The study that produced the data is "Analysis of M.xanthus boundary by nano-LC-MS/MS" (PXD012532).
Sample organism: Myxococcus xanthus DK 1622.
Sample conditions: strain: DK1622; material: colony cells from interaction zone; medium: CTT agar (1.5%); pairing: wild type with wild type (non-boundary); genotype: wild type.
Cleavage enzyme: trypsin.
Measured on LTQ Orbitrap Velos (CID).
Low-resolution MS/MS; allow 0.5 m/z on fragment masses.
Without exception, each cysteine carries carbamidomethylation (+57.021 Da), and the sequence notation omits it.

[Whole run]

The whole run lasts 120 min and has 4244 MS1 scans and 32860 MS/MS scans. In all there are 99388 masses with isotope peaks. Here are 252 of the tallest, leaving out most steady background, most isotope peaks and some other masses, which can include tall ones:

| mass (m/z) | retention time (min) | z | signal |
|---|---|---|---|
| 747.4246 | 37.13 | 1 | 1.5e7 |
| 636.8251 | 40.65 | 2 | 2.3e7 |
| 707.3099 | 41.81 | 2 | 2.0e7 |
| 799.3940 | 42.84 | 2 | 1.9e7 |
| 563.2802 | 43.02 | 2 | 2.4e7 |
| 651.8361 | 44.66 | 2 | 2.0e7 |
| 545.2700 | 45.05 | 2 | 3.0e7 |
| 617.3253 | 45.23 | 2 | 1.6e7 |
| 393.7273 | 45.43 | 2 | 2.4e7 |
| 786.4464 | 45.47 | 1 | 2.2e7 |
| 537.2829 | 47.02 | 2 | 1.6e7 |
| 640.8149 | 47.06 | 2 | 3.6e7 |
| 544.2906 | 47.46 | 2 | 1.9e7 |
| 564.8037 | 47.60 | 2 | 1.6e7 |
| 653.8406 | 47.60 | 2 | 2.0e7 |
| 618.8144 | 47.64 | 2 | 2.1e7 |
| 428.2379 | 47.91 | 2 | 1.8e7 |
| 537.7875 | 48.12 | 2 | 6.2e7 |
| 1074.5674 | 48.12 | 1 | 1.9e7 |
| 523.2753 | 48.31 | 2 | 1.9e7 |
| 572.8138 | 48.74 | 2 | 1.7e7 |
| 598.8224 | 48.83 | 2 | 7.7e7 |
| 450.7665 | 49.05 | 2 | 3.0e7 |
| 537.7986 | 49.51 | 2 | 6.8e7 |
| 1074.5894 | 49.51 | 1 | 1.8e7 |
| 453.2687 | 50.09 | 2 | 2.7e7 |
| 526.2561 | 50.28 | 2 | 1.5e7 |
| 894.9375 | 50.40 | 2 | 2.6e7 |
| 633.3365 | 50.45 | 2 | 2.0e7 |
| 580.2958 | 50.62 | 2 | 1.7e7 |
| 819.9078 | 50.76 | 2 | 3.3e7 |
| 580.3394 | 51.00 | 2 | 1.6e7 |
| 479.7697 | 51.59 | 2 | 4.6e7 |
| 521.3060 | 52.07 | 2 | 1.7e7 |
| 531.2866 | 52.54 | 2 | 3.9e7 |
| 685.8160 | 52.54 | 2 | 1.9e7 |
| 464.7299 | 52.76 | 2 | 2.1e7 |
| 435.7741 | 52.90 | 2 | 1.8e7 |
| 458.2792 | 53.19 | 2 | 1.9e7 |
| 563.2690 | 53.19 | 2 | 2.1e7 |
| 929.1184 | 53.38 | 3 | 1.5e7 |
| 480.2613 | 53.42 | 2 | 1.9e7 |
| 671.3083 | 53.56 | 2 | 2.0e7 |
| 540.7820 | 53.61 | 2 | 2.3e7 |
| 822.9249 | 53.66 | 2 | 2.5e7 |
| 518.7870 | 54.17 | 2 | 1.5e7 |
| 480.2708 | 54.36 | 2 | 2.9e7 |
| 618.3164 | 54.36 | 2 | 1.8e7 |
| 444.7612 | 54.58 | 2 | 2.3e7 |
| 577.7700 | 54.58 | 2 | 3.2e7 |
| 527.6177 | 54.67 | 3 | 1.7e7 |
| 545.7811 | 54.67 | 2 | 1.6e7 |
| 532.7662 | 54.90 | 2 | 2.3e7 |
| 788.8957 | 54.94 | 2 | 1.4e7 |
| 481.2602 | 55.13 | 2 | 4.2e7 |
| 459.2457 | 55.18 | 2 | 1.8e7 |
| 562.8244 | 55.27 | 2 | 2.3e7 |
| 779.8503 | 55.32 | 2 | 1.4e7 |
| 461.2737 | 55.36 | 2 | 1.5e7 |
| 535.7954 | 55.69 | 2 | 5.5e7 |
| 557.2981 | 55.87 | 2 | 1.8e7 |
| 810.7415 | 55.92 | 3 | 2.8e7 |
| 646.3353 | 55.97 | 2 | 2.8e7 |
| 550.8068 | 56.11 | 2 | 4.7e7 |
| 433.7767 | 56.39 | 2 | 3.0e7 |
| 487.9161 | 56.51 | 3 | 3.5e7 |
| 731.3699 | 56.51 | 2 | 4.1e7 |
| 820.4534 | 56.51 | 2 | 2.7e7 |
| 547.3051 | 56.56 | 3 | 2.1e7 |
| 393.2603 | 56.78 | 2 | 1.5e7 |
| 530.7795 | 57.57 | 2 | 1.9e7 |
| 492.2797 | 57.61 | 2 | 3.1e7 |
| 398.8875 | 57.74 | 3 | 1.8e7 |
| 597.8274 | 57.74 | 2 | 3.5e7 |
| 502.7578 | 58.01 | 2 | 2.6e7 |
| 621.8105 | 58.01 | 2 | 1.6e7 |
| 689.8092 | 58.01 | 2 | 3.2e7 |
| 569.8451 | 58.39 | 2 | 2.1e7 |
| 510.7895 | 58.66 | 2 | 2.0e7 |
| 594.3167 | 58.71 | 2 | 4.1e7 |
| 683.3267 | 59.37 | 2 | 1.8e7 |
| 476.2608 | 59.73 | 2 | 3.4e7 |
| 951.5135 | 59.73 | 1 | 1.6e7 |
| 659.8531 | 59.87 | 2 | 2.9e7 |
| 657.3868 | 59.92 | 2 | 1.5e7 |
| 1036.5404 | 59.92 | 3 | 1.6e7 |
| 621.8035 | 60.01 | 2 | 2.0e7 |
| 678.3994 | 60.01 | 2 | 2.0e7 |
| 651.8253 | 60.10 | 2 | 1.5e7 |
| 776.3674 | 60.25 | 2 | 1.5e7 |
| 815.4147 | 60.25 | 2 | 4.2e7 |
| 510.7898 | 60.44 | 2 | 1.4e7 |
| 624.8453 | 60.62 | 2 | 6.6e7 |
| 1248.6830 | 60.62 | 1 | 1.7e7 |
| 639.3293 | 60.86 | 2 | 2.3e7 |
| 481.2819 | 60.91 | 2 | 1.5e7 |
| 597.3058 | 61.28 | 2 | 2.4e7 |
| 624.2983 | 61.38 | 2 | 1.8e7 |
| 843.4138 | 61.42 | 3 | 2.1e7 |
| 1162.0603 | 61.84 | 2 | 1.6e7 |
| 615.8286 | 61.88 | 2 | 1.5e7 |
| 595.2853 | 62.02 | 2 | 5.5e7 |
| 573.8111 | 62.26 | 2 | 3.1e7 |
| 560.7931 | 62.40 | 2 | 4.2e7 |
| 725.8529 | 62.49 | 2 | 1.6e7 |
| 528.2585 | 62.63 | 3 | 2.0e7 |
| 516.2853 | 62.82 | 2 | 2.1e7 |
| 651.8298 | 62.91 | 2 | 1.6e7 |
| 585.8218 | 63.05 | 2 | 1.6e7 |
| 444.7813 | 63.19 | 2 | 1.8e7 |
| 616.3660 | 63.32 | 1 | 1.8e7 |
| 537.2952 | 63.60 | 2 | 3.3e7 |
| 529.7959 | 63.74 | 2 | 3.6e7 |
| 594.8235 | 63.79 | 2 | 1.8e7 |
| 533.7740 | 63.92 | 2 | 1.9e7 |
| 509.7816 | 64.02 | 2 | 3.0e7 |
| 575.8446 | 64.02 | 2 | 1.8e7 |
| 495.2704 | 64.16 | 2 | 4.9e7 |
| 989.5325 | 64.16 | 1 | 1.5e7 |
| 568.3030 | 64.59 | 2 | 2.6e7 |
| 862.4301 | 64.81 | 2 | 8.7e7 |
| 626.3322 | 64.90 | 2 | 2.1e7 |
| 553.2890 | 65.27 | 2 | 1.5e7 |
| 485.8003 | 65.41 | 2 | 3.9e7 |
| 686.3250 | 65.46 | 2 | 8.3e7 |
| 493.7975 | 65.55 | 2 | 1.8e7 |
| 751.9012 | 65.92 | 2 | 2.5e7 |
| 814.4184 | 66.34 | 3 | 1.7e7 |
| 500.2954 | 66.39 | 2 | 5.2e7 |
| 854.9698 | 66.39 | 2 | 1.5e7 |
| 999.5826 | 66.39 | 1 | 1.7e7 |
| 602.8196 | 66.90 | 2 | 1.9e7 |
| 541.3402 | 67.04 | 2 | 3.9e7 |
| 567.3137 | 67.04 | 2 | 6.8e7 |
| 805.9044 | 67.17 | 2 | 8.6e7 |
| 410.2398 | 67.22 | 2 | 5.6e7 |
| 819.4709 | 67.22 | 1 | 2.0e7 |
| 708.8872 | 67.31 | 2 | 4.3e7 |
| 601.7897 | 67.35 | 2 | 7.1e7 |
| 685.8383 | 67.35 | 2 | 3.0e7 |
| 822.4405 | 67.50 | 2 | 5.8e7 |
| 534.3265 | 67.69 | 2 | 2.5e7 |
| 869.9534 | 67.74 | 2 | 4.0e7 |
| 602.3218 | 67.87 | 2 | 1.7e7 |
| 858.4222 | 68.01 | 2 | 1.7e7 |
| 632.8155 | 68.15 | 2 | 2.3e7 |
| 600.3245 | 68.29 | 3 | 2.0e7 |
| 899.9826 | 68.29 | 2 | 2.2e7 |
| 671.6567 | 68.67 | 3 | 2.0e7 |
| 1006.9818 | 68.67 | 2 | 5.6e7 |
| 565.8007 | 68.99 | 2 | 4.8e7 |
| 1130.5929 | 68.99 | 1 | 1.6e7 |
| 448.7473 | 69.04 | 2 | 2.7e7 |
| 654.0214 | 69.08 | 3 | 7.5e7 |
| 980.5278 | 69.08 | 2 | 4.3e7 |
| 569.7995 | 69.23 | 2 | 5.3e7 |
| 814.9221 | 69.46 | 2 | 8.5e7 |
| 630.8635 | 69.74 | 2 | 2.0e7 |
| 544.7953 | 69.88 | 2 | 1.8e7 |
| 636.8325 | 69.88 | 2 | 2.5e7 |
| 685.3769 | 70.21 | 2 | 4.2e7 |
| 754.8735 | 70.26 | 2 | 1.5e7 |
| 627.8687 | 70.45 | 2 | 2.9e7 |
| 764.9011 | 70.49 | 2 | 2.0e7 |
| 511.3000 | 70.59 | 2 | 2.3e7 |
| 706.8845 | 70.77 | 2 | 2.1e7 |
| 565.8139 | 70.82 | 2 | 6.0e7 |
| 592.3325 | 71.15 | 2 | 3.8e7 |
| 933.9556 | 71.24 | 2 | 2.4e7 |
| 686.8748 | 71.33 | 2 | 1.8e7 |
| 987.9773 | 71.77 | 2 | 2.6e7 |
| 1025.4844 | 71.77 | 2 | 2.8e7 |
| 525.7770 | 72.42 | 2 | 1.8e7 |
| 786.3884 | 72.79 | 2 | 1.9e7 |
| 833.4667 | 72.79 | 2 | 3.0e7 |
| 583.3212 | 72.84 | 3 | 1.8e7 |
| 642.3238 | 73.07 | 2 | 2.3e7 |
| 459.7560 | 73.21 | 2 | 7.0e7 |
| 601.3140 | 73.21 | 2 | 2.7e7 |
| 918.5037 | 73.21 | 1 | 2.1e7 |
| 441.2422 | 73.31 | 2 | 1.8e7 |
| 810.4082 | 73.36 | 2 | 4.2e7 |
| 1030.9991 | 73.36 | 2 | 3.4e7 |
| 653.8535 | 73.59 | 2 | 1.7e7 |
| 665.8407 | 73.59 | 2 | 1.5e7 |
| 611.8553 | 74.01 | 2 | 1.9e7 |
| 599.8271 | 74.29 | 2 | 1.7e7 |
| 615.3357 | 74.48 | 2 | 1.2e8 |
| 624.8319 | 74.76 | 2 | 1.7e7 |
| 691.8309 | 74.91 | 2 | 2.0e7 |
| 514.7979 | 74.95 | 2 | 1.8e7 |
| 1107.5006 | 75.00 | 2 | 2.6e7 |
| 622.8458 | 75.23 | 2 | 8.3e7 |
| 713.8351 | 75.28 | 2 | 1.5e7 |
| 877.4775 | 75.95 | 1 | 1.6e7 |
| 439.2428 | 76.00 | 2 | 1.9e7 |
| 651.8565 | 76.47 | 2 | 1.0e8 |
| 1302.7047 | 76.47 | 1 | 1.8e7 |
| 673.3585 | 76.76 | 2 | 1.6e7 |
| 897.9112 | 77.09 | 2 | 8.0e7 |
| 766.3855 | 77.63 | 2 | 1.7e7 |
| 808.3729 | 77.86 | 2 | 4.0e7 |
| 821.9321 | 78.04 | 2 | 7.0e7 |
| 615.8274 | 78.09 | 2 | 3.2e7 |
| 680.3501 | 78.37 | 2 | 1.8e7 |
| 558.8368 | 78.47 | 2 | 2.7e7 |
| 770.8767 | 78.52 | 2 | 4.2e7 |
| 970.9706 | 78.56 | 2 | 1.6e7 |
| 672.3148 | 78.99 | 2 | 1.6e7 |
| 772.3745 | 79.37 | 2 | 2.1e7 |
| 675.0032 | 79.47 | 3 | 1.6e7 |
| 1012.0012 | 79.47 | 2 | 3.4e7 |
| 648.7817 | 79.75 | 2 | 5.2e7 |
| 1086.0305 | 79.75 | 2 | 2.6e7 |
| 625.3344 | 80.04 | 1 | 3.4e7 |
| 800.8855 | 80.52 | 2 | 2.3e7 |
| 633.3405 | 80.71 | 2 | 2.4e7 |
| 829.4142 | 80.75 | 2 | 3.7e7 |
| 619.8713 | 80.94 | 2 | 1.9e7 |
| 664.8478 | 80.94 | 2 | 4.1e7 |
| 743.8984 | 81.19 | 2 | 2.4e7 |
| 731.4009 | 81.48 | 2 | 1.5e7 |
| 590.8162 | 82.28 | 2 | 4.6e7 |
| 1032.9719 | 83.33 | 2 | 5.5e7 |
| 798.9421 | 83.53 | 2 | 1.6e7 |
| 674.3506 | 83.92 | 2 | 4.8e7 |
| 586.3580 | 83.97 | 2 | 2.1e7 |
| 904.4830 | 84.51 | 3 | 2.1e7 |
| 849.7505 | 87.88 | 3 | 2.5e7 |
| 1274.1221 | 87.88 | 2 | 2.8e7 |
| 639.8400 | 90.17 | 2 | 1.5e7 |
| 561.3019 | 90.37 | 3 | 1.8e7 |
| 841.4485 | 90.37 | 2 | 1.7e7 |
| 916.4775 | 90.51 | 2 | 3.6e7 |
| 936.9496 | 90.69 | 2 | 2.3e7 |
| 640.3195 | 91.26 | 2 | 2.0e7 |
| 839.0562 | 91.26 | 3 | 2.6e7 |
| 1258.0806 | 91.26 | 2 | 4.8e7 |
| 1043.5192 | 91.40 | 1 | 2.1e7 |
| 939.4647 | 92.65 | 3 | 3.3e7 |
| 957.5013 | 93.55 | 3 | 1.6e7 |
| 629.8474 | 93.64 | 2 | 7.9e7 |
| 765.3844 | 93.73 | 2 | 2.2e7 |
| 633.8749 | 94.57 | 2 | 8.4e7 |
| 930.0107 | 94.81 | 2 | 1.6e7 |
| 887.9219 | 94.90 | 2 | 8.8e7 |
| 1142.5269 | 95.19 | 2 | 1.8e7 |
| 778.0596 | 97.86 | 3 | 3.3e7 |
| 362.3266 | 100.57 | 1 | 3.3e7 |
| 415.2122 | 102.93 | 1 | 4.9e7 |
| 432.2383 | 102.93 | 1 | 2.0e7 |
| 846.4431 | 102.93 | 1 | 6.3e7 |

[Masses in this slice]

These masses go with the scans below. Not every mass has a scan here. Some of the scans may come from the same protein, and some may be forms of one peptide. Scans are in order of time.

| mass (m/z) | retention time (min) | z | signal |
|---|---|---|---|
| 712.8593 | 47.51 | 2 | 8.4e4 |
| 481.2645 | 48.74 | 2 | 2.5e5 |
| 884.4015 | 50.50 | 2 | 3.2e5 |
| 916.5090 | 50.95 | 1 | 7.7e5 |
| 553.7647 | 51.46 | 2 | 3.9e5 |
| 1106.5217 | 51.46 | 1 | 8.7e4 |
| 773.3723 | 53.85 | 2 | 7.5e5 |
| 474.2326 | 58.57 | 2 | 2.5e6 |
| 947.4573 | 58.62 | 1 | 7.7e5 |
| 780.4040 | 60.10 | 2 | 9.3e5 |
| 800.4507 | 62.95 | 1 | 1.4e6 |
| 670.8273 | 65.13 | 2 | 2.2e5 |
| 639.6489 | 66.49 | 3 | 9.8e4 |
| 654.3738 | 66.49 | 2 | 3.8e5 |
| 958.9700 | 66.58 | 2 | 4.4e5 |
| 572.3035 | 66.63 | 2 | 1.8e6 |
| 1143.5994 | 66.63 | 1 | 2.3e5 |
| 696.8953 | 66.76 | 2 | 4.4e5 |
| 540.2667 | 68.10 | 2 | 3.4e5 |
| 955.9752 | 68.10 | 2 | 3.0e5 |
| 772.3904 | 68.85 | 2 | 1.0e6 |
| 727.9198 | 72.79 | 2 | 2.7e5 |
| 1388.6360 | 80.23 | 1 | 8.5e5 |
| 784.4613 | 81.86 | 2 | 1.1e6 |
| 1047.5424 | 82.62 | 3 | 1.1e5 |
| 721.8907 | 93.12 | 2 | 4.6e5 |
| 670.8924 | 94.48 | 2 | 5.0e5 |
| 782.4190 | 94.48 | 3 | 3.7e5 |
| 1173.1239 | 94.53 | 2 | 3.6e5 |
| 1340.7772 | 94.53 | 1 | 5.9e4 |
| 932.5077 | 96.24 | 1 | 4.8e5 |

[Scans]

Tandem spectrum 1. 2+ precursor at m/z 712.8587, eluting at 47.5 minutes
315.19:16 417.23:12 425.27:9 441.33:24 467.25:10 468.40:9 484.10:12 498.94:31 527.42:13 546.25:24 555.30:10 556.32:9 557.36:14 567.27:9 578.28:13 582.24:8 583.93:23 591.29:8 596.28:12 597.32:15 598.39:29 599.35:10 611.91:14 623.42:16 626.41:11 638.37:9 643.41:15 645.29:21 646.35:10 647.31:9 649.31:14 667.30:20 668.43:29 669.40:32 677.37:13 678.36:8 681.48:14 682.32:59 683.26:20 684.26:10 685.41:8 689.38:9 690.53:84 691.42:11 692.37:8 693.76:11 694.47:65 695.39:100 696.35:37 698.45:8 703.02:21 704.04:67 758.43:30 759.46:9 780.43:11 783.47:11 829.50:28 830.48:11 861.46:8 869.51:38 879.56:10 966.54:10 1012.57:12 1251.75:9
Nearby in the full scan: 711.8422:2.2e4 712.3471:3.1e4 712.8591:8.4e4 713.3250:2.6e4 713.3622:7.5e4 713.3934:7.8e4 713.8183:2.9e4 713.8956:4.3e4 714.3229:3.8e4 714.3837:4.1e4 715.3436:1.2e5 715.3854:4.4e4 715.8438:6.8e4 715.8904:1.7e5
Sequence: EELSHALVENQR
Reliability: confident
Protein: Membrane protein (MXAN_5028, Q1D2E0)
What each peak is: {"y3": 417.23, "y9^2": 527.42, "y4": 546.25, "b5-H2O": 578.28, "y10^2": 583.93, "b5": 596.28, "y5": 645.29, "y5 M+1": 646.35, "b6-H2O": 649.31, "b6": 667.30, "precursor-H2O^2": 704.04, "y6": 758.43, "y6 M+1": 759.46, "b7": 780.43, "y7": 829.50, "y7 M+1": 830.48, "b8-H2O": 861.46, "b8": 879.56, "y8": 966.54}

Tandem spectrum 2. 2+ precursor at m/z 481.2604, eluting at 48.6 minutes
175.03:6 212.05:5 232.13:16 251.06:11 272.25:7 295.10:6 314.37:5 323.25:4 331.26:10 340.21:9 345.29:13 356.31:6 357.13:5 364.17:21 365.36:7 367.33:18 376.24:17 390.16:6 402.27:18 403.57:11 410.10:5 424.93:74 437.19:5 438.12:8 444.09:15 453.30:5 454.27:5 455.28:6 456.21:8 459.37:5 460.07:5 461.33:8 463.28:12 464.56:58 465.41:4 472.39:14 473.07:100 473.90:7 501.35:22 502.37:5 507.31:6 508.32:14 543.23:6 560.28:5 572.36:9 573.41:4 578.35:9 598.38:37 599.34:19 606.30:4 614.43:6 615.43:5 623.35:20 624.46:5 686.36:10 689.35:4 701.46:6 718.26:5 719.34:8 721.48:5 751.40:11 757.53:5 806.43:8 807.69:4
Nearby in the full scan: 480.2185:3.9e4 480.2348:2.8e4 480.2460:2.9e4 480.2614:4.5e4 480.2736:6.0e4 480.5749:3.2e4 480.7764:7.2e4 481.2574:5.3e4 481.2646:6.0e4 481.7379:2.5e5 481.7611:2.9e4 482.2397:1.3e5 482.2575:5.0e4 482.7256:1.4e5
Sequence: FGANAVAGVR
Reliability: probable
Protein: TonB family protein (MXAN_1688, Q1DBN3)
What each peak is: {"y3": 331.26, "b4": 390.16, "y4": 402.27, "b5": 461.33, "precursor-H2O^2": 472.39, "y5": 501.35, "y5 M+1": 502.37, "b6-NH3": 543.23, "b6": 560.28, "y6": 572.36, "y7": 686.36, "y8": 757.53}

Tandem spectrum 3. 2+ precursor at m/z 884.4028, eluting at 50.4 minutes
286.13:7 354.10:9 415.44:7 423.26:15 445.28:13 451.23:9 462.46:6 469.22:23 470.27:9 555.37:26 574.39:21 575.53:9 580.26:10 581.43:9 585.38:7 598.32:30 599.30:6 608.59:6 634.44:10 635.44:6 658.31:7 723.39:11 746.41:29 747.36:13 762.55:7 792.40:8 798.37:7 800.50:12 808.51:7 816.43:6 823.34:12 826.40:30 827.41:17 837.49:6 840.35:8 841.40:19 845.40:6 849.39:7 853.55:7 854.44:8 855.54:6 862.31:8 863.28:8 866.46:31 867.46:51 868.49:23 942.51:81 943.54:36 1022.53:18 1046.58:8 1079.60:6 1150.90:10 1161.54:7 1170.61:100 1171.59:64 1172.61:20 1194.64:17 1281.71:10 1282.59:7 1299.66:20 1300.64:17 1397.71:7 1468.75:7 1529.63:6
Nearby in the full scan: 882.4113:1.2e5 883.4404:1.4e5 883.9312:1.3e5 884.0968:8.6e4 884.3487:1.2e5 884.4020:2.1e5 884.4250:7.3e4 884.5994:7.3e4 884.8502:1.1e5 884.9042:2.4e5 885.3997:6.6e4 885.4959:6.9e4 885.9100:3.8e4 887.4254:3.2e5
Sequence: PAAGGDEPMPVGDEGGGVR
Reliability: confident
Protein: FHA domain/tetratricopeptide repeat protein (MXAN_3108, Q1D7R2)
What each peak is: {"b5": 354.10, "y9^2": 423.26, "y5": 445.28, "b6-H2O": 451.23, "b6": 469.22, "b6 M+1": 470.27, "y6": 574.39, "y6 M+1": 575.53, "b7-H2O": 580.26, "b7": 598.32, "b7 M+1": 599.30, "y8": 746.41, "y8 M+1": 747.36, "a9": 798.37, "y17^2": 800.50, "b9-H2O": 808.51, "b9": 826.40, "y9": 845.40, "y10": 942.51, "y10 M+1": 943.54, "b11": 1022.53, "b12": 1079.60, "y12": 1170.61, "y12 M+1": 1171.59, "b13": 1194.64, "y13-H2O": 1281.71, "y13": 1299.66, "y13 M+1": 1300.64, "y14-NH3": 1397.71}

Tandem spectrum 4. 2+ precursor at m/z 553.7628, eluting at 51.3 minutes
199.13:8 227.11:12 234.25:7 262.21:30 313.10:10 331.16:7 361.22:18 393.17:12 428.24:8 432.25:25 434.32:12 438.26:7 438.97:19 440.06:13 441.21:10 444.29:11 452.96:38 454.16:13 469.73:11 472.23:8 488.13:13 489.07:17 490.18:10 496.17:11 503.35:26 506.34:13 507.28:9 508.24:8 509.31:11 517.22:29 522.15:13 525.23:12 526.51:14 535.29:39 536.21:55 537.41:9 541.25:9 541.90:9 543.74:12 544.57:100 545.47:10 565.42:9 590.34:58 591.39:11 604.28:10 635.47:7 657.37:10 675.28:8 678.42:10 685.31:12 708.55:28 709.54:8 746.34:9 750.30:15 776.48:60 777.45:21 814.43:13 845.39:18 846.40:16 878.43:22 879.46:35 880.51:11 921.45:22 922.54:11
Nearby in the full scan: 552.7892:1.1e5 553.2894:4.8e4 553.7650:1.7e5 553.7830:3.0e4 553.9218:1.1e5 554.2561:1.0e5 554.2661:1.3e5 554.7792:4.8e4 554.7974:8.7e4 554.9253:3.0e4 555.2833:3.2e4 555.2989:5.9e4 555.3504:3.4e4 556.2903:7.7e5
Sequence: DSQWSAAVSR
Reliability: confident
Protein: FHA domain/tetratricopeptide repeat protein (MXAN_3108, Q1D7R2)
What each peak is: {"y2": 262.21, "b3-H2O": 313.10, "b3": 331.16, "y3": 361.22, "y4": 432.25, "y8^2": 452.96, "y5": 503.35, "b4": 517.22, "precursor-H2O^2": 544.57, "y6": 590.34, "y6 M+1": 591.39, "b5": 604.28, "b6-H2O": 657.37, "b6": 675.28, "b7": 746.34, "y7": 776.48, "y7 M+1": 777.45, "b8": 845.39}

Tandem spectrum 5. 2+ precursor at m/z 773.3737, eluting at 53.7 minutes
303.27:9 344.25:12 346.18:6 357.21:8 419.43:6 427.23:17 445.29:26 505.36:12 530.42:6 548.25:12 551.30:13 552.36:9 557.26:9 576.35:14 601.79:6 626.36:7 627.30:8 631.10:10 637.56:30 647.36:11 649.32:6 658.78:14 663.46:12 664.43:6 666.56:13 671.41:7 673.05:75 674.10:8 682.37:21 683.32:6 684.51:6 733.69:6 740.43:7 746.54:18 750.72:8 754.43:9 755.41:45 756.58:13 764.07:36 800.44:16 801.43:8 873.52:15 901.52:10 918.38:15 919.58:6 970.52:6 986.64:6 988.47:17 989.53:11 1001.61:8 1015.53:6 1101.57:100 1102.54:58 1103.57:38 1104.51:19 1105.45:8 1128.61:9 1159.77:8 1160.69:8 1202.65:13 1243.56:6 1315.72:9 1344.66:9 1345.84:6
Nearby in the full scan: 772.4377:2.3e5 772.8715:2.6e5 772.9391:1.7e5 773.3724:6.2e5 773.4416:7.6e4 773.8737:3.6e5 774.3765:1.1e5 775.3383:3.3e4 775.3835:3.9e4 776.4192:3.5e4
Sequence: TELTPEEVAASDQR
Reliability: confident
Protein: Membrane protein (MXAN_5028, Q1D2E0)
What each peak is: {"y2": 303.27, "b3": 344.25, "b4-H2O": 427.23, "b4": 445.29, "y4": 505.36, "y10^2": 551.30, "y5": 576.35, "y11^2": 601.79, "y6": 647.36, "b6": 671.41, "y7": 746.54, "precursor-H2O^2": 764.07, "b7": 800.44, "b7 M+1": 801.43, "b9": 970.52, "y9-H2O": 986.64, "y10": 1101.57, "y10 M+1": 1102.54, "b11": 1128.61, "y11": 1202.65, "b12": 1243.56, "y12": 1315.72}

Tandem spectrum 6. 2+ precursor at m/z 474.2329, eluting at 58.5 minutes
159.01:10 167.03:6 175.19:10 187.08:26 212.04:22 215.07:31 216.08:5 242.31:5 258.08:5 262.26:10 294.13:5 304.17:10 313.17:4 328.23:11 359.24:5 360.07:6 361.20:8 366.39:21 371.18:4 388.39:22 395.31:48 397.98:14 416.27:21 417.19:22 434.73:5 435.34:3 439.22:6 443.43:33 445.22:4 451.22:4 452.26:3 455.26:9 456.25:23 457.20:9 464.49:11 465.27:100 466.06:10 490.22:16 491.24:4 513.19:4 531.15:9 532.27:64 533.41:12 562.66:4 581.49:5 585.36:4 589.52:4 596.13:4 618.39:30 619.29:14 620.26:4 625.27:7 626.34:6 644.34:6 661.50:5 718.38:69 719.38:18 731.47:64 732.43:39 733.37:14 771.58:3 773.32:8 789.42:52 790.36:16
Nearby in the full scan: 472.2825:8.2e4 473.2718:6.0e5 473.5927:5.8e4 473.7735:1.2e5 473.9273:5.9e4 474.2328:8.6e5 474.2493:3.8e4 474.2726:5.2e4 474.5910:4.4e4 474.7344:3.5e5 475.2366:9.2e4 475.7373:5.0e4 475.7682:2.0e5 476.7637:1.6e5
Sequence: GTAWDLER
Reliability: confident
Protein: NADH-quinone oxidoreductase subunit N (nuoN, Q1DDD3)
What each peak is: {"y1": 175.19, "b3-H2O": 212.04, "y2": 304.17, "y6^2": 395.31, "b4": 416.27, "y3": 417.19, "precursor-H2O^2": 465.27, "b5-H2O": 513.19, "b5": 531.15, "y4": 532.27, "y4 M+1": 533.41, "b6": 644.34, "y5": 718.38, "y5 M+1": 719.38, "b7": 773.32, "y6": 789.42, "y6 M+1": 790.36}

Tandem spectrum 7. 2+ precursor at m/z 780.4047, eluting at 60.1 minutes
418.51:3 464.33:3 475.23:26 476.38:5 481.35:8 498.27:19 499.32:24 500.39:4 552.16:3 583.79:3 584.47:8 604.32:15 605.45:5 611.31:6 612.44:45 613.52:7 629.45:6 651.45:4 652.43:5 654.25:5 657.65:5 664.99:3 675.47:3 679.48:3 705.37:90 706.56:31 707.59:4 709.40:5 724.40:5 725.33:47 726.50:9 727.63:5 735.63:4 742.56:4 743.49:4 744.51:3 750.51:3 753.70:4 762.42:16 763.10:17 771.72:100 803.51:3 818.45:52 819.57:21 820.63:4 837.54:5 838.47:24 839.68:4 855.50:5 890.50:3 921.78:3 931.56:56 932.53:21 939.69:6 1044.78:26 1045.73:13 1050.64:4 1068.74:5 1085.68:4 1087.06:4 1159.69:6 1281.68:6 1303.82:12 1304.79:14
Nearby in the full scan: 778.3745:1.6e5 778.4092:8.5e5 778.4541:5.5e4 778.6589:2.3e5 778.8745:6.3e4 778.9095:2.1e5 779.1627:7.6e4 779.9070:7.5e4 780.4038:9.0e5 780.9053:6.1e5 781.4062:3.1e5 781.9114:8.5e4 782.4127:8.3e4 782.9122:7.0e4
Sequence: QQGSDILITEGGVSR
Reliability: confident
Protein: FHA domain/tetratricopeptide repeat protein (MXAN_3108, Q1D7R2)
What each peak is: {"y5": 475.23, "y5 M+1": 476.38, "b5-H2O": 498.27, "b5-NH3": 499.32, "b5-NH3 M+1": 500.39, "y6": 604.32, "y6 M+1": 605.45, "b6-H2O": 611.31, "b6": 629.45, "y13^2": 652.43, "y7": 705.37, "y7 M+1": 706.56, "b7-H2O": 724.40, "b7-NH3": 725.33, "b7-NH3 M+1": 726.50, "precursor-H2O^2": 771.72, "y8": 818.45, "y8 M+1": 819.57, "b8-H2O": 837.54, "b8-NH3": 838.47, "b8": 855.50, "y9": 931.56, "y9 M+1": 932.53, "y10": 1044.78, "y10 M+1": 1045.73, "b10": 1085.68, "y11": 1159.69, "b13-NH3": 1281.68, "y13": 1303.82}

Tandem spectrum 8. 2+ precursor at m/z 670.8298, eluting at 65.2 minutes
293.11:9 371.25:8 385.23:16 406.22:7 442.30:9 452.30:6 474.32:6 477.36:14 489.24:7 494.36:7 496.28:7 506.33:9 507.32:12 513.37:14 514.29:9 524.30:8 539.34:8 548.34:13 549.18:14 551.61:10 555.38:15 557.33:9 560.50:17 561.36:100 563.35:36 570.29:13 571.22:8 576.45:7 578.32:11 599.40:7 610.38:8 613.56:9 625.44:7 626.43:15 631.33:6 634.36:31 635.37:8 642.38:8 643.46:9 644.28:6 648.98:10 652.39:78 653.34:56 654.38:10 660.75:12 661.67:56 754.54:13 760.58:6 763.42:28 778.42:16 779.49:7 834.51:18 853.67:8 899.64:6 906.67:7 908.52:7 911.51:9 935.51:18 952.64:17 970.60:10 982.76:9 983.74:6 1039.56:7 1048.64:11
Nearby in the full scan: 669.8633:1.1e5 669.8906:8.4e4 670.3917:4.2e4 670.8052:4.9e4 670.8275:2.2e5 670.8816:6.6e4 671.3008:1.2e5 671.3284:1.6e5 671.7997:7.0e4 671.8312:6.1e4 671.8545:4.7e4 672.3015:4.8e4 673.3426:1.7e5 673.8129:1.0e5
Sequence: YELTAEAPGFSR
Reliability: confident
Protein: PDZ domain protein (MXAN_6725, Q1CXN1)
What each peak is: {"b2": 293.11, "b3": 406.22, "b4-H2O": 489.24, "b4": 507.32, "y5": 563.35, "b5": 578.32, "y6": 634.36, "y6 M+1": 635.37, "precursor-H2O^2": 661.67, "y7": 763.42, "b7": 778.42, "b7 M+1": 779.49, "y8": 834.51, "y9": 935.51, "y10": 1048.64}

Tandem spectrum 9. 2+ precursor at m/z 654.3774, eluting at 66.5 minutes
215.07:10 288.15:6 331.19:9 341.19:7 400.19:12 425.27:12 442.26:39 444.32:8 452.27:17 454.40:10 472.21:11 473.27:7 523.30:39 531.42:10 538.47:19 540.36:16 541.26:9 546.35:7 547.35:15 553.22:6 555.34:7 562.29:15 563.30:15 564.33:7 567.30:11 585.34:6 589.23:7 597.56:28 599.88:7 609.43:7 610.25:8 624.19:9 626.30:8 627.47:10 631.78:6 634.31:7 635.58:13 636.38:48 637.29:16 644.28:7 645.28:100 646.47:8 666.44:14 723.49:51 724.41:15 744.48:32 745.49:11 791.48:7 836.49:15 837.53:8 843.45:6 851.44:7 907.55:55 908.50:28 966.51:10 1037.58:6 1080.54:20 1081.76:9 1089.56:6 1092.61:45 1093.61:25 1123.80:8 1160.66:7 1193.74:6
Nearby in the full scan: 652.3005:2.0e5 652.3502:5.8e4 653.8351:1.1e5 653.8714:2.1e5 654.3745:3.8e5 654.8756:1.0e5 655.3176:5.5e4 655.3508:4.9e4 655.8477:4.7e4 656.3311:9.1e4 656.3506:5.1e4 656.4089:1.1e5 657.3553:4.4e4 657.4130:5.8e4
Sequence: LATDALGGAIHLR
Reliability: confident
Protein: TonB family protein (MXAN_1688, Q1DBN3)
What each peak is: {"y2": 288.15, "y3": 425.27, "a5": 444.32, "y9^2": 454.40, "b5": 472.21, "y4": 538.47, "y11^2": 562.29, "b6-H2O": 567.30, "b6": 585.34, "y5": 609.43, "precursor-H2O^2": 645.28, "y6": 666.44, "y7": 723.49, "y7 M+1": 724.41, "y8": 836.49, "y8 M+1": 837.53, "y9": 907.55, "y9 M+1": 908.50}

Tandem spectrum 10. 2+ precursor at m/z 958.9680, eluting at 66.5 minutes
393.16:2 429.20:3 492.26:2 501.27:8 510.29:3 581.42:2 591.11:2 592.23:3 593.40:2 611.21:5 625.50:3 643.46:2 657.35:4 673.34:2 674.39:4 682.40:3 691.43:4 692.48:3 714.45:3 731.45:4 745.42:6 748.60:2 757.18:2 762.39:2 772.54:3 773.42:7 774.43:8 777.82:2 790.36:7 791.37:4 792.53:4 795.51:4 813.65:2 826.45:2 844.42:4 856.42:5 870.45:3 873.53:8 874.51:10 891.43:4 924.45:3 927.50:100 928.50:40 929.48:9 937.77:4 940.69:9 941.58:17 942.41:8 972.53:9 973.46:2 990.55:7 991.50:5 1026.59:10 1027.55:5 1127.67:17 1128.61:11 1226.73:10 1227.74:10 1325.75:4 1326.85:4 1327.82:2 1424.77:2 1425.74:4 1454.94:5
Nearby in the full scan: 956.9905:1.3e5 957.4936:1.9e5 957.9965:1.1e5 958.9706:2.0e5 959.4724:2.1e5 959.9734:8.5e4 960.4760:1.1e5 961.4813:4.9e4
Sequence: AQNDYVVTVPVDDPATGR
Reliability: probable
Protein: TonB family protein (MXAN_1688, Q1DBN3)
What each peak is: {"b4": 429.20, "y5": 501.27, "b5": 592.23, "b6-H2O": 673.34, "b6-NH3": 674.39, "b6": 691.43, "y7-NH3": 714.45, "y7": 731.45, "a7": 762.39, "b7-H2O": 772.54, "b7-NH3": 773.42, "b7": 790.36, "b7 M+1": 791.37, "b8-H2O": 873.53, "b8-NH3": 874.51, "b8": 891.43, "y9": 927.50, "y9 M+1": 928.50, "b9-H2O": 972.53, "b9": 990.55, "b9 M+1": 991.50, "y10": 1026.59, "y10 M+1": 1027.55, "y11": 1127.67, "y11 M+1": 1128.61, "y12": 1226.73, "y12 M+1": 1227.74, "y13": 1325.75, "y13 M+1": 1326.85}

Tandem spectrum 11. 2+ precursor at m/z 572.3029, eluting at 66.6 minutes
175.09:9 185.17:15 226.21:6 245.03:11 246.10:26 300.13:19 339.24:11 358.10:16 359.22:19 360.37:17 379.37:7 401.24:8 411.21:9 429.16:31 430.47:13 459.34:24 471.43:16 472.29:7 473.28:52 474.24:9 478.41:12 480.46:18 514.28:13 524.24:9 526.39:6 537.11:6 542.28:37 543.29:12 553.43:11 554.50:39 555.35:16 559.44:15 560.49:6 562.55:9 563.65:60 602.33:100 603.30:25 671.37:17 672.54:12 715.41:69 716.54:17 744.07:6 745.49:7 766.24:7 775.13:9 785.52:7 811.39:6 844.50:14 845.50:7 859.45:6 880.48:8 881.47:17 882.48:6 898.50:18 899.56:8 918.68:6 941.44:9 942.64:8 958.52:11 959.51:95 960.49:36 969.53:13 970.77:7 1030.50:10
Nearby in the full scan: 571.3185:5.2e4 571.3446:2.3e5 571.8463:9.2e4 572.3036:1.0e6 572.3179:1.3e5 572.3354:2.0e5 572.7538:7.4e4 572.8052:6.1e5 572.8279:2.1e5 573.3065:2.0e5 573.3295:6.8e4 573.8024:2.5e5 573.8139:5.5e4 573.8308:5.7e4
Sequence: LADELENLAR
Reliability: confident
Protein: Uncharacterized protein (MXAN_2602, Q1D952)
What each peak is: {"y1": 175.09, "b2": 185.17, "y2": 246.10, "b3": 300.13, "y3": 359.22, "a4": 401.24, "b4-H2O": 411.21, "b4": 429.16, "y4": 473.28, "y4 M+1": 474.24, "y8^2": 480.46, "a5": 514.28, "b5-H2O": 524.24, "b5": 542.28, "b5 M+1": 543.29, "precursor-H2O^2": 563.65, "y5": 602.33, "y5 M+1": 603.30, "b6": 671.37, "y6": 715.41, "y6 M+1": 716.54, "b7": 785.52, "y7": 844.50, "y7 M+1": 845.50, "b8-H2O": 880.48, "b8-NH3": 881.47, "b8-NH3 M+1": 882.48, "b8": 898.50, "b8 M+1": 899.56, "y8-H2O or a9": 941.44, "y8": 959.51, "y8 M+1": 960.49, "b9": 969.53, "y9": 1030.50}

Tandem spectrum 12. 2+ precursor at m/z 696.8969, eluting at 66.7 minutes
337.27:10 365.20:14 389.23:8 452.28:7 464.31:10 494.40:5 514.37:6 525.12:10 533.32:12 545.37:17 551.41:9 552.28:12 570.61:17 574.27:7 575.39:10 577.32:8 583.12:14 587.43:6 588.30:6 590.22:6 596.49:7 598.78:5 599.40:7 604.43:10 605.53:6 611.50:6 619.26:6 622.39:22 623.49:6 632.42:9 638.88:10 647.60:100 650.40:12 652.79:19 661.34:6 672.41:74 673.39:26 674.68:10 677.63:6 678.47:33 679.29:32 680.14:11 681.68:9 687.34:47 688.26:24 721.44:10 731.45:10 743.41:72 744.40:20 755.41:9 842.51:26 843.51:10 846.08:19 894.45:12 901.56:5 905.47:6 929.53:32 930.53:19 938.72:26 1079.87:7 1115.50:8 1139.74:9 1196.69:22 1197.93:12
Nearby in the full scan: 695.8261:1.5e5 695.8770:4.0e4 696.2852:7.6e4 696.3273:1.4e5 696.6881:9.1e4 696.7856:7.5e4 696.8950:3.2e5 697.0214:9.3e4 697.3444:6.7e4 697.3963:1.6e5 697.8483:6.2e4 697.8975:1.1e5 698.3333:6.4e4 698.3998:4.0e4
Sequence: VPGPLSVAPGETLR
Reliability: confident
Protein: PDZ domain protein (MXAN_6725, Q1CXN1)
What each peak is: {"y3": 389.23, "b5": 464.31, "b6-H2O": 533.32, "b6": 551.41, "y11^2": 570.61, "y5": 575.39, "y12^2": 598.78, "a7": 622.39, "b7-H2O": 632.42, "y13^2": 647.60, "b7": 650.40, "y6": 672.41, "y6 M+1": 673.39, "b8": 721.44, "y7": 743.41, "y7 M+1": 744.40, "y8": 842.51, "y8 M+1": 843.51, "y9": 929.53, "y9 M+1": 930.53, "y11": 1139.74, "y12": 1196.69}

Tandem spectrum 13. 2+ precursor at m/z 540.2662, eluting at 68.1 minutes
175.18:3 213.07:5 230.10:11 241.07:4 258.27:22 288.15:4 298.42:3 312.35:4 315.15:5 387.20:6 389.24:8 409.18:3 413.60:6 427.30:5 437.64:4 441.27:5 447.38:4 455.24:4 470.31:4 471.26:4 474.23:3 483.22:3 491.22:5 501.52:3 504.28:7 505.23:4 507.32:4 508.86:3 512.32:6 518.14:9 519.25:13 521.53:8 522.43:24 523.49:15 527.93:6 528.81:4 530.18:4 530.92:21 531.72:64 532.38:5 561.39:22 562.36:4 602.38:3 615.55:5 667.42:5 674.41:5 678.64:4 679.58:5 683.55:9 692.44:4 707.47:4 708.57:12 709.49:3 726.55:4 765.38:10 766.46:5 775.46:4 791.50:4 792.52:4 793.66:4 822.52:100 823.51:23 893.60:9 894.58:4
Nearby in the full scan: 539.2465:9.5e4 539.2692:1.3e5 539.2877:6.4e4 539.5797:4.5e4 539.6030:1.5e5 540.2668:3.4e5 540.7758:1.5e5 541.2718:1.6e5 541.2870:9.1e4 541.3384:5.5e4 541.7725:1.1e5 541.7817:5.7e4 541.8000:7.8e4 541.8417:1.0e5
Sequence: WAGGFGDTLR
Reliability: confident
Protein: TonB family protein (MXAN_1688, Q1DBN3)
What each peak is: {"y1": 175.18, "a2": 230.10, "b2": 258.27, "y2": 288.15, "b3": 315.15, "y3": 389.24, "y4": 504.28, "b5": 519.25, "precursor-H2O^2": 531.72, "y5": 561.39, "y5 M+1": 562.36, "y6": 708.57, "y6 M+1": 709.49, "y7": 765.38, "y7 M+1": 766.46, "b8": 792.52, "y8": 822.52, "y8 M+1": 823.51, "y9": 893.60, "y9 M+1": 894.58}

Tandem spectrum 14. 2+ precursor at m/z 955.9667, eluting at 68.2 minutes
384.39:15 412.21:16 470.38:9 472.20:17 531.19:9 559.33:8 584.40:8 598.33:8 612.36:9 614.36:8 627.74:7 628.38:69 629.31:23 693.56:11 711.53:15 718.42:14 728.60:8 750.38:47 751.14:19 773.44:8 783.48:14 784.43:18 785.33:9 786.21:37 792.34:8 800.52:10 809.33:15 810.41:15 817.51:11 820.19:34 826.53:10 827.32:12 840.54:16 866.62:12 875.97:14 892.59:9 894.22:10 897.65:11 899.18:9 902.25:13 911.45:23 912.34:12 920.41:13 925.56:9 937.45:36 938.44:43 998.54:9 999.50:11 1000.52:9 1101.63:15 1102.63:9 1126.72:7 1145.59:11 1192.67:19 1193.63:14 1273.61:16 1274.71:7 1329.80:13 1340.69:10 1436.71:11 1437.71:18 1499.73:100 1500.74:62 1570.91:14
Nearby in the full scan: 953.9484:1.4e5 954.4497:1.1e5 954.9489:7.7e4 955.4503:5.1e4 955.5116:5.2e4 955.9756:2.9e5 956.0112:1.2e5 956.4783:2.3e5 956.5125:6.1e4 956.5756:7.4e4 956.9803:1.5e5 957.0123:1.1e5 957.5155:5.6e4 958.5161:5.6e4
Sequence: GVALAPEGADQEELNEIR
Reliability: probable
Protein: FHA domain protein (MXAN_1361, Q1DCK5)
What each peak is: {"a5": 384.39, "b5": 412.21, "y4": 531.19, "y11-H2O^2": 628.38, "y13^2": 750.38, "y6": 773.44, "y14^2": 786.21, "y7": 902.25, "y9": 1145.59, "y11": 1273.61, "y11 M+1": 1274.71, "y13": 1499.73, "y13 M+1": 1500.74, "y14": 1570.91}

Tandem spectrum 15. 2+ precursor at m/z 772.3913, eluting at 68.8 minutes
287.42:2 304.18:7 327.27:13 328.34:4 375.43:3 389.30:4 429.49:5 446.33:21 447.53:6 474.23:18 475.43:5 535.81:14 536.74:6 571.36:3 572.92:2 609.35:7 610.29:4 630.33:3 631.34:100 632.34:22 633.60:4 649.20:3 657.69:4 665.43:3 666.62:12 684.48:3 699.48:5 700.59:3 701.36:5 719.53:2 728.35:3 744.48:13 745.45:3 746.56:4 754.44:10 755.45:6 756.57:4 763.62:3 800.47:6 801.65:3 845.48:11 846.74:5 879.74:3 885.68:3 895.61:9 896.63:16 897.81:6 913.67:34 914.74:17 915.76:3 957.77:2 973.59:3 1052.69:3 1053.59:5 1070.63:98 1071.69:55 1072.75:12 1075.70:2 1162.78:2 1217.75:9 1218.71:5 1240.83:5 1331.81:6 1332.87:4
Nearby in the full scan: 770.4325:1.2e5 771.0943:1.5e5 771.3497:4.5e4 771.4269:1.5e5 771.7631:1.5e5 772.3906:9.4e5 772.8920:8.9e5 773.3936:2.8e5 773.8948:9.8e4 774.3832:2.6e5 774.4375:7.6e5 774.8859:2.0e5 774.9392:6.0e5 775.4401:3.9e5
Sequence: LVNFPQTLPDDER
Reliability: confident
Protein: Uncharacterized protein (MXAN_2602, Q1D952)
What each peak is: {"y2": 304.18, "b3": 327.27, "a4": 446.33, "b4": 474.23, "y9^2": 535.81, "b5": 571.36, "y10^2": 609.35, "y5": 631.34, "y5 M+1": 632.34, "y11^2": 666.62, "b6": 699.48, "b6 M+1": 700.59, "y6": 744.48, "y6 M+1": 745.45, "precursor-H2O^2": 763.62, "b7": 800.47, "b7 M+1": 801.65, "y7": 845.48, "b8-H2O": 895.61, "b8-NH3": 896.63, "b8-NH3 M+1": 897.81, "b8": 913.67, "b8 M+1": 914.74, "y8": 973.59, "y9-H2O": 1052.69, "y9-NH3": 1053.59, "y9": 1070.63, "y9 M+1": 1071.69, "y10": 1217.75, "y10 M+1": 1218.71, "b11": 1240.83, "y11": 1331.81, "y11 M+1": 1332.87}

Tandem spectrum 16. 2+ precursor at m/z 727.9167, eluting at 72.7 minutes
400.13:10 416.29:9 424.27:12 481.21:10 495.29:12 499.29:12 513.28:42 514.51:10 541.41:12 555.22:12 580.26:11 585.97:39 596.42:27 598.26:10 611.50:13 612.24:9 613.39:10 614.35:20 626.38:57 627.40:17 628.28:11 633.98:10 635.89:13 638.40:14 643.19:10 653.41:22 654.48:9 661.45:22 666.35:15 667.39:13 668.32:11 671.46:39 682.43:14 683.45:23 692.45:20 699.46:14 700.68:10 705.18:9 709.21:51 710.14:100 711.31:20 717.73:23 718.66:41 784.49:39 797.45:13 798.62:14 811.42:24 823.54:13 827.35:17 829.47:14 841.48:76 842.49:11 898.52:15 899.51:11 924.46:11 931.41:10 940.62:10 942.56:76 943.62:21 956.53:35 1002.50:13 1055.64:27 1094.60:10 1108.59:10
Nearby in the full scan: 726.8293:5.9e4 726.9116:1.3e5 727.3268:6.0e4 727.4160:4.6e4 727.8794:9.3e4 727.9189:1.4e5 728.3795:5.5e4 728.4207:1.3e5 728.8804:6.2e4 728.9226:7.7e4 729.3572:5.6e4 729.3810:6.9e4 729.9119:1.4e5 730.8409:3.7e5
Sequence: LGASALTGGTPLGLAR
Reliability: probable
Protein: NADH-quinone oxidoreductase subunit N (nuoN, Q1DDD3)
What each peak is: {"b5": 400.13, "y4": 416.29, "b6-H2O": 495.29, "b6": 513.28, "b7-H2O": 596.42, "b7": 614.35, "y6": 626.38, "y6 M+1": 627.40, "b8-H2O": 653.41, "b8-H2O M+1": 654.48, "b8 or y15^2": 671.46, "precursor-H2O^2": 718.66, "y8": 784.49, "b10-H2O": 811.42, "b10": 829.47, "y9": 841.48, "y9 M+1": 842.49, "y10": 942.56, "y10 M+1": 943.62, "y11": 1055.64}

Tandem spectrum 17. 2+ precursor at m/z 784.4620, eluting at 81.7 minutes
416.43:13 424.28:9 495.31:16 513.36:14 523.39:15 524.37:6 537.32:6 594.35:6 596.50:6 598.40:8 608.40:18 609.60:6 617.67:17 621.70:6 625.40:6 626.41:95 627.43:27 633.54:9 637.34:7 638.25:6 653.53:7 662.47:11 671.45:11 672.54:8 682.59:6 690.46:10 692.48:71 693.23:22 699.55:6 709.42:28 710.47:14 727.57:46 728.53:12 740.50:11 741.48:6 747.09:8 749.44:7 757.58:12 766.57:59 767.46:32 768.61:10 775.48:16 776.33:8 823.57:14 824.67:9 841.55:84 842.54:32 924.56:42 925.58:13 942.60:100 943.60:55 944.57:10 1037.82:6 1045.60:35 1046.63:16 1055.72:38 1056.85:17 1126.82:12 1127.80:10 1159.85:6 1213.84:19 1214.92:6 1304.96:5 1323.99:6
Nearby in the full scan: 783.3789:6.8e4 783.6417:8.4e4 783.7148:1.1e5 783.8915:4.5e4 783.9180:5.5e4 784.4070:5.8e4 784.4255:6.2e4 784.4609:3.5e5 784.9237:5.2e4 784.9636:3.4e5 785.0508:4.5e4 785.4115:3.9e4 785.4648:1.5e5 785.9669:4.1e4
Against scan 16, the neutral mass is about 113.09 Da heavier. Recurring here: that scan's y4, y9, y10 and y11. Shifted by that mass: that scan's b5 to 513.36 (b6 here).
Sequence: LLGASALTGGTPLGLAR
Reliability: confident
Protein: NADH-quinone oxidoreductase subunit N (nuoN, Q1DDD3)
What each peak is: {"y4": 416.43, "b5-H2O": 424.28, "b6-H2O": 495.31, "b6": 513.36, "b7-H2O": 608.40, "b7-H2O M+1": 609.60, "b7 or y6": 626.41, "y15^2": 671.45, "a8": 699.55, "b8-H2O or y7-H2O": 709.42, "y7 or b8": 727.57, "b9-H2O or y8-H2O": 766.57, "precursor-H2O^2": 775.48, "b10-H2O or y9-H2O": 823.57, "y9": 841.55, "y9 M+1": 842.54, "b11-H2O": 924.56, "y10": 942.60, "y10 M+1": 943.60, "y11-H2O": 1037.82, "y11": 1055.72, "y11 M+1": 1056.85, "y12": 1126.82, "y12 M+1": 1127.80, "y13": 1213.84, "y13 M+1": 1214.92, "b15-H2O": 1304.96}

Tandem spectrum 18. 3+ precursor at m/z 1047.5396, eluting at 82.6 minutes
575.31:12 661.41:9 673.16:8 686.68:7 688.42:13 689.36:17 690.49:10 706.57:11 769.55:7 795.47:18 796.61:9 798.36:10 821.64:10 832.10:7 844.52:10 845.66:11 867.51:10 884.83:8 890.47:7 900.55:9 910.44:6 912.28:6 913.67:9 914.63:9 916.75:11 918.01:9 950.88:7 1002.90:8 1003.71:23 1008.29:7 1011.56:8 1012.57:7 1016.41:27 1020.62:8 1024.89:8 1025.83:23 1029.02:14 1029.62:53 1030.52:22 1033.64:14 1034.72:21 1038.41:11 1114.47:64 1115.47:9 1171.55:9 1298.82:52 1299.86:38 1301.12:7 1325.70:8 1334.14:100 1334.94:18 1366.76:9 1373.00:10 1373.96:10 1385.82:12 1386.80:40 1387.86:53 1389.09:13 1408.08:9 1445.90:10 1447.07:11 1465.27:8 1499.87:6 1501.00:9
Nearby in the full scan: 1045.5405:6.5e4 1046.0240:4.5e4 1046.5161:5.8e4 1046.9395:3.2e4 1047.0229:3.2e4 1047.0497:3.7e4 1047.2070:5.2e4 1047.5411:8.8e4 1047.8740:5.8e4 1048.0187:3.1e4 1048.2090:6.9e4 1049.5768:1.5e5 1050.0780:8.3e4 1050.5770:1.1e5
Sequence: not identified

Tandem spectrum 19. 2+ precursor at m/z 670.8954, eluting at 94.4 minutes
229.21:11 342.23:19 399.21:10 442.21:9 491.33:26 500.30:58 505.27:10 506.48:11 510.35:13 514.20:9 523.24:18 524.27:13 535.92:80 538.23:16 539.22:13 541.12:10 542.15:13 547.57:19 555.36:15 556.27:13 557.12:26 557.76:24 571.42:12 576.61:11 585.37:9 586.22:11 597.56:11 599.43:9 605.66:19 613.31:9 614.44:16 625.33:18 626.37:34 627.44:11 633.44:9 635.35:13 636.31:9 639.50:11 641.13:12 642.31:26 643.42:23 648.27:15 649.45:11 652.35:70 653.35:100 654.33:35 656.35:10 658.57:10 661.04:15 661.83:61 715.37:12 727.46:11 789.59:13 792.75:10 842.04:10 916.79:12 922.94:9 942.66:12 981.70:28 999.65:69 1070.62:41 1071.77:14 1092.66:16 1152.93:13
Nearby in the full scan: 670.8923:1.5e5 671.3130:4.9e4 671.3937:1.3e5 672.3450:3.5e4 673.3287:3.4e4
Sequence: LLGASALTGGTPLGL
Reliability: confident
Protein: NADH-quinone oxidoreductase subunit N (nuoN, Q1DDD3)
What each peak is: {"y4": 399.21, "b5": 442.21, "y5": 500.30, "y6": 557.12, "y7": 614.44, "b7": 626.37, "b7 M+1": 627.44, "precursor-H2O^2": 661.83, "y8": 715.37, "b8": 727.46, "b11": 942.66}

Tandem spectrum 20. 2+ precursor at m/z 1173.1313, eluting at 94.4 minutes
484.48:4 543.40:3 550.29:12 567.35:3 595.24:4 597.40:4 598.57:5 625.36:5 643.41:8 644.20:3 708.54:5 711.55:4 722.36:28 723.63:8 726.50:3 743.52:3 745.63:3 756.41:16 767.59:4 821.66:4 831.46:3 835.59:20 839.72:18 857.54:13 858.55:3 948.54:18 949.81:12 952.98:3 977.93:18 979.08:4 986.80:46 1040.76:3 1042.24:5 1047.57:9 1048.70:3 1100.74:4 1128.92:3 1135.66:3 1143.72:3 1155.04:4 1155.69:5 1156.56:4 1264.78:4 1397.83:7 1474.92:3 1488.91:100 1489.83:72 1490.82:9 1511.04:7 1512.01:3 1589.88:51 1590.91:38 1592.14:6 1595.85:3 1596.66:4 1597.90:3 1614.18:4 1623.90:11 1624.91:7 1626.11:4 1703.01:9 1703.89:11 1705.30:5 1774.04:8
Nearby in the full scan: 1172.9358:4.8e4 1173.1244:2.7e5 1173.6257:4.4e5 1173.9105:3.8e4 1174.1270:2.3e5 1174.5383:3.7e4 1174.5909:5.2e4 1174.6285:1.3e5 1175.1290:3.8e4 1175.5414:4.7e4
Sequence: IMEPTALTPQSEVLLGDYVLR
Reliability: confident
Protein: FHA domain/tetratricopeptide repeat protein (MXAN_3108, Q1D7R2)
What each peak is: {"y4": 550.29, "b6-H2O": 625.36, "b6": 643.41, "y6": 722.36, "b7": 756.41, "y7": 835.59, "b8-H2O": 839.72, "b8": 857.54, "b8 M+1": 858.55, "y8": 948.54, "y18-H2O^2": 977.93, "y18^2": 986.80, "y9": 1047.57, "y9 M+1": 1048.70, "b13": 1397.83, "y13": 1488.91, "y13 M+1": 1489.83, "b14": 1511.04, "b14 M+1": 1512.01, "y14": 1589.88, "y14 M+1": 1590.91, "b15": 1623.90, "b15 M+1": 1624.91, "y15": 1703.01, "y15 M+1": 1703.89, "y16": 1774.04}

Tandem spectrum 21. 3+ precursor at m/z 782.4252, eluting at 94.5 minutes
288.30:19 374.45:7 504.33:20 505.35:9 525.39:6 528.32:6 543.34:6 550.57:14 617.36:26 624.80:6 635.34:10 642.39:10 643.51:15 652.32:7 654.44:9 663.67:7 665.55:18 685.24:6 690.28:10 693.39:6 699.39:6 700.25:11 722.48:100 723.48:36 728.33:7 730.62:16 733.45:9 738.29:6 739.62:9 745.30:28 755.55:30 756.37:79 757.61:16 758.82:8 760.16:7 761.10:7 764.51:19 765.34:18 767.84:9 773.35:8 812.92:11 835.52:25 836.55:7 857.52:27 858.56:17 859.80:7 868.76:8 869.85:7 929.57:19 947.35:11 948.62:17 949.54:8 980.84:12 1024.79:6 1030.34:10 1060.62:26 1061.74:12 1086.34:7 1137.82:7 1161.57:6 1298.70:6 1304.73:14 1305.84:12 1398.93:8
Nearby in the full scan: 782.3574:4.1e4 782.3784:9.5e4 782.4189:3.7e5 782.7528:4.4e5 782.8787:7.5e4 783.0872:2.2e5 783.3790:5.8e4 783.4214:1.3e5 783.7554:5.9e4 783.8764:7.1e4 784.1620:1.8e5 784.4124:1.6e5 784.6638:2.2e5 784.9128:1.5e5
The same neutral mass as scan 20, at another charge and at about the same time. Shared peaks include scan 20's b6, b8, y4, y6, y7 and y8.
Sequence: IMEPTALTPQSEVLLGDYVLR
Reliability: probable
Protein: FHA domain/tetratricopeptide repeat protein (MXAN_3108, Q1D7R2)
What each peak is: {"y2": 288.30, "y4": 550.57, "b6": 643.51, "y5": 665.55, "b13^2": 699.39, "y6": 722.48, "y6 M+1": 723.48, "y13^2": 745.30, "b14^2": 755.55, "b15^2": 812.92, "y7": 835.52, "y7 M+1": 836.55, "b8": 857.52, "b8 M+1": 858.56, "y8": 948.62, "y8 M+1": 949.54, "b20^2": 1086.34, "b12": 1298.70}

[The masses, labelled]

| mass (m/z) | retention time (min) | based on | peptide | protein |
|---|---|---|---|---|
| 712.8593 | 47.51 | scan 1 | EELSHALVENQR | Membrane protein (Q1D2E0) |
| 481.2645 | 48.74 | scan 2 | FGANAVAGVR | TonB family protein (Q1DBN3) |
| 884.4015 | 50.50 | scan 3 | PAAGGDEPMPVGDEGGGVR | FHA domain/tetratricopeptide repeat protein (Q1D7R2) |
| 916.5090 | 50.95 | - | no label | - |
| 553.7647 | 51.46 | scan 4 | DSQWSAAVSR | FHA domain/tetratricopeptide repeat protein (Q1D7R2) |
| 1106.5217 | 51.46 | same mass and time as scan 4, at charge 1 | DSQWSAAVSR | FHA domain/tetratricopeptide repeat protein (Q1D7R2) |
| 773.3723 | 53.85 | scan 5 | TELTPEEVAASDQR | Membrane protein (Q1D2E0) |
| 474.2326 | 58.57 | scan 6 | GTAWDLER | nuoN |
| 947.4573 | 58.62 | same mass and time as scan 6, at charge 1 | GTAWDLER | nuoN |
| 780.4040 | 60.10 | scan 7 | QQGSDILITEGGVSR | FHA domain/tetratricopeptide repeat protein (Q1D7R2) |
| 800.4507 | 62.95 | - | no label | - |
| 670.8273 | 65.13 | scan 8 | YELTAEAPGFSR | PDZ domain protein (Q1CXN1) |
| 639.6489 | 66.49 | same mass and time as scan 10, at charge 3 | AQNDYVVTVPVDDPATGR | TonB family protein (Q1DBN3) |
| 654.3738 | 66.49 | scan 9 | LATDALGGAIHLR | TonB family protein (Q1DBN3) |
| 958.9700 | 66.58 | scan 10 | AQNDYVVTVPVDDPATGR | TonB family protein (Q1DBN3) |
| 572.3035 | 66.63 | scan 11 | LADELENLAR | Uncharacterized protein (Q1D952) |
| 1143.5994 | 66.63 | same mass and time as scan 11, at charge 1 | LADELENLAR | Uncharacterized protein (Q1D952) |
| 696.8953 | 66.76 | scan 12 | VPGPLSVAPGETLR | PDZ domain protein (Q1CXN1) |
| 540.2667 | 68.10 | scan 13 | WAGGFGDTLR | TonB family protein (Q1DBN3) |
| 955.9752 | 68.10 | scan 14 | GVALAPEGADQEELNEIR | FHA domain protein (Q1DCK5) |
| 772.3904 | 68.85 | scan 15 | LVNFPQTLPDDER | Uncharacterized protein (Q1D952) |
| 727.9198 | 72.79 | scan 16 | LGASALTGGTPLGLAR | nuoN |
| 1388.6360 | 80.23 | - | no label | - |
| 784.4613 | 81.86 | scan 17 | LLGASALTGGTPLGLAR | nuoN |
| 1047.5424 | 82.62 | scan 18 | no label | - |
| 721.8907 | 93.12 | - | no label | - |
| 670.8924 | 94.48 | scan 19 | LLGASALTGGTPLGL | nuoN |
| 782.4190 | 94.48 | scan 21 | IMEPTALTPQSEVLLGDYVLR | FHA domain/tetratricopeptide repeat protein (Q1D7R2) |
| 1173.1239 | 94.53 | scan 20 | IMEPTALTPQSEVLLGDYVLR | FHA domain/tetratricopeptide repeat protein (Q1D7R2) |
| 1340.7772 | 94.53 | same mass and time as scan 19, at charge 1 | LLGASALTGGTPLGL | nuoN |
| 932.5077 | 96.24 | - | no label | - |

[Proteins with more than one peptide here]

- Scans 1 and 5: 2 peptides of Membrane protein (MXAN_5028, Q1D2E0). These scans cover residues 118-129 and 285-298 of its 342 residues.
- Scans 2, 9, 10 and 13: 4 peptides of TonB family protein (MXAN_1688, Q1DBN3). These scans cover residues 308-320, 367-384, 610-619 and 681-690 of its 869 residues.
- Scans 3, 4, 7, 20 and 21: 4 peptides of FHA domain/tetratricopeptide repeat protein (MXAN_3108, Q1D7R2). These scans cover residues 27-41, 71-91, 109-127 and 454-463 of its 743 residues.
- Scans 6, 16, 17 and 19: 4 peptides of NADH-quinone oxidoreductase subunit N (nuoN, Q1DDD3). These scans cover residues 336-352 and 389-396 of its 519 residues.
- Scans 8 and 12: 2 peptides of PDZ domain protein (MXAN_6725, Q1CXN1). These scans cover residues 227-238 and 320-333 of its 949 residues.
- Scans 11 and 15: 2 peptides of Uncharacterized protein (MXAN_2602, Q1D952). These scans cover residues 13-25 and 93-102 of its 199 residues.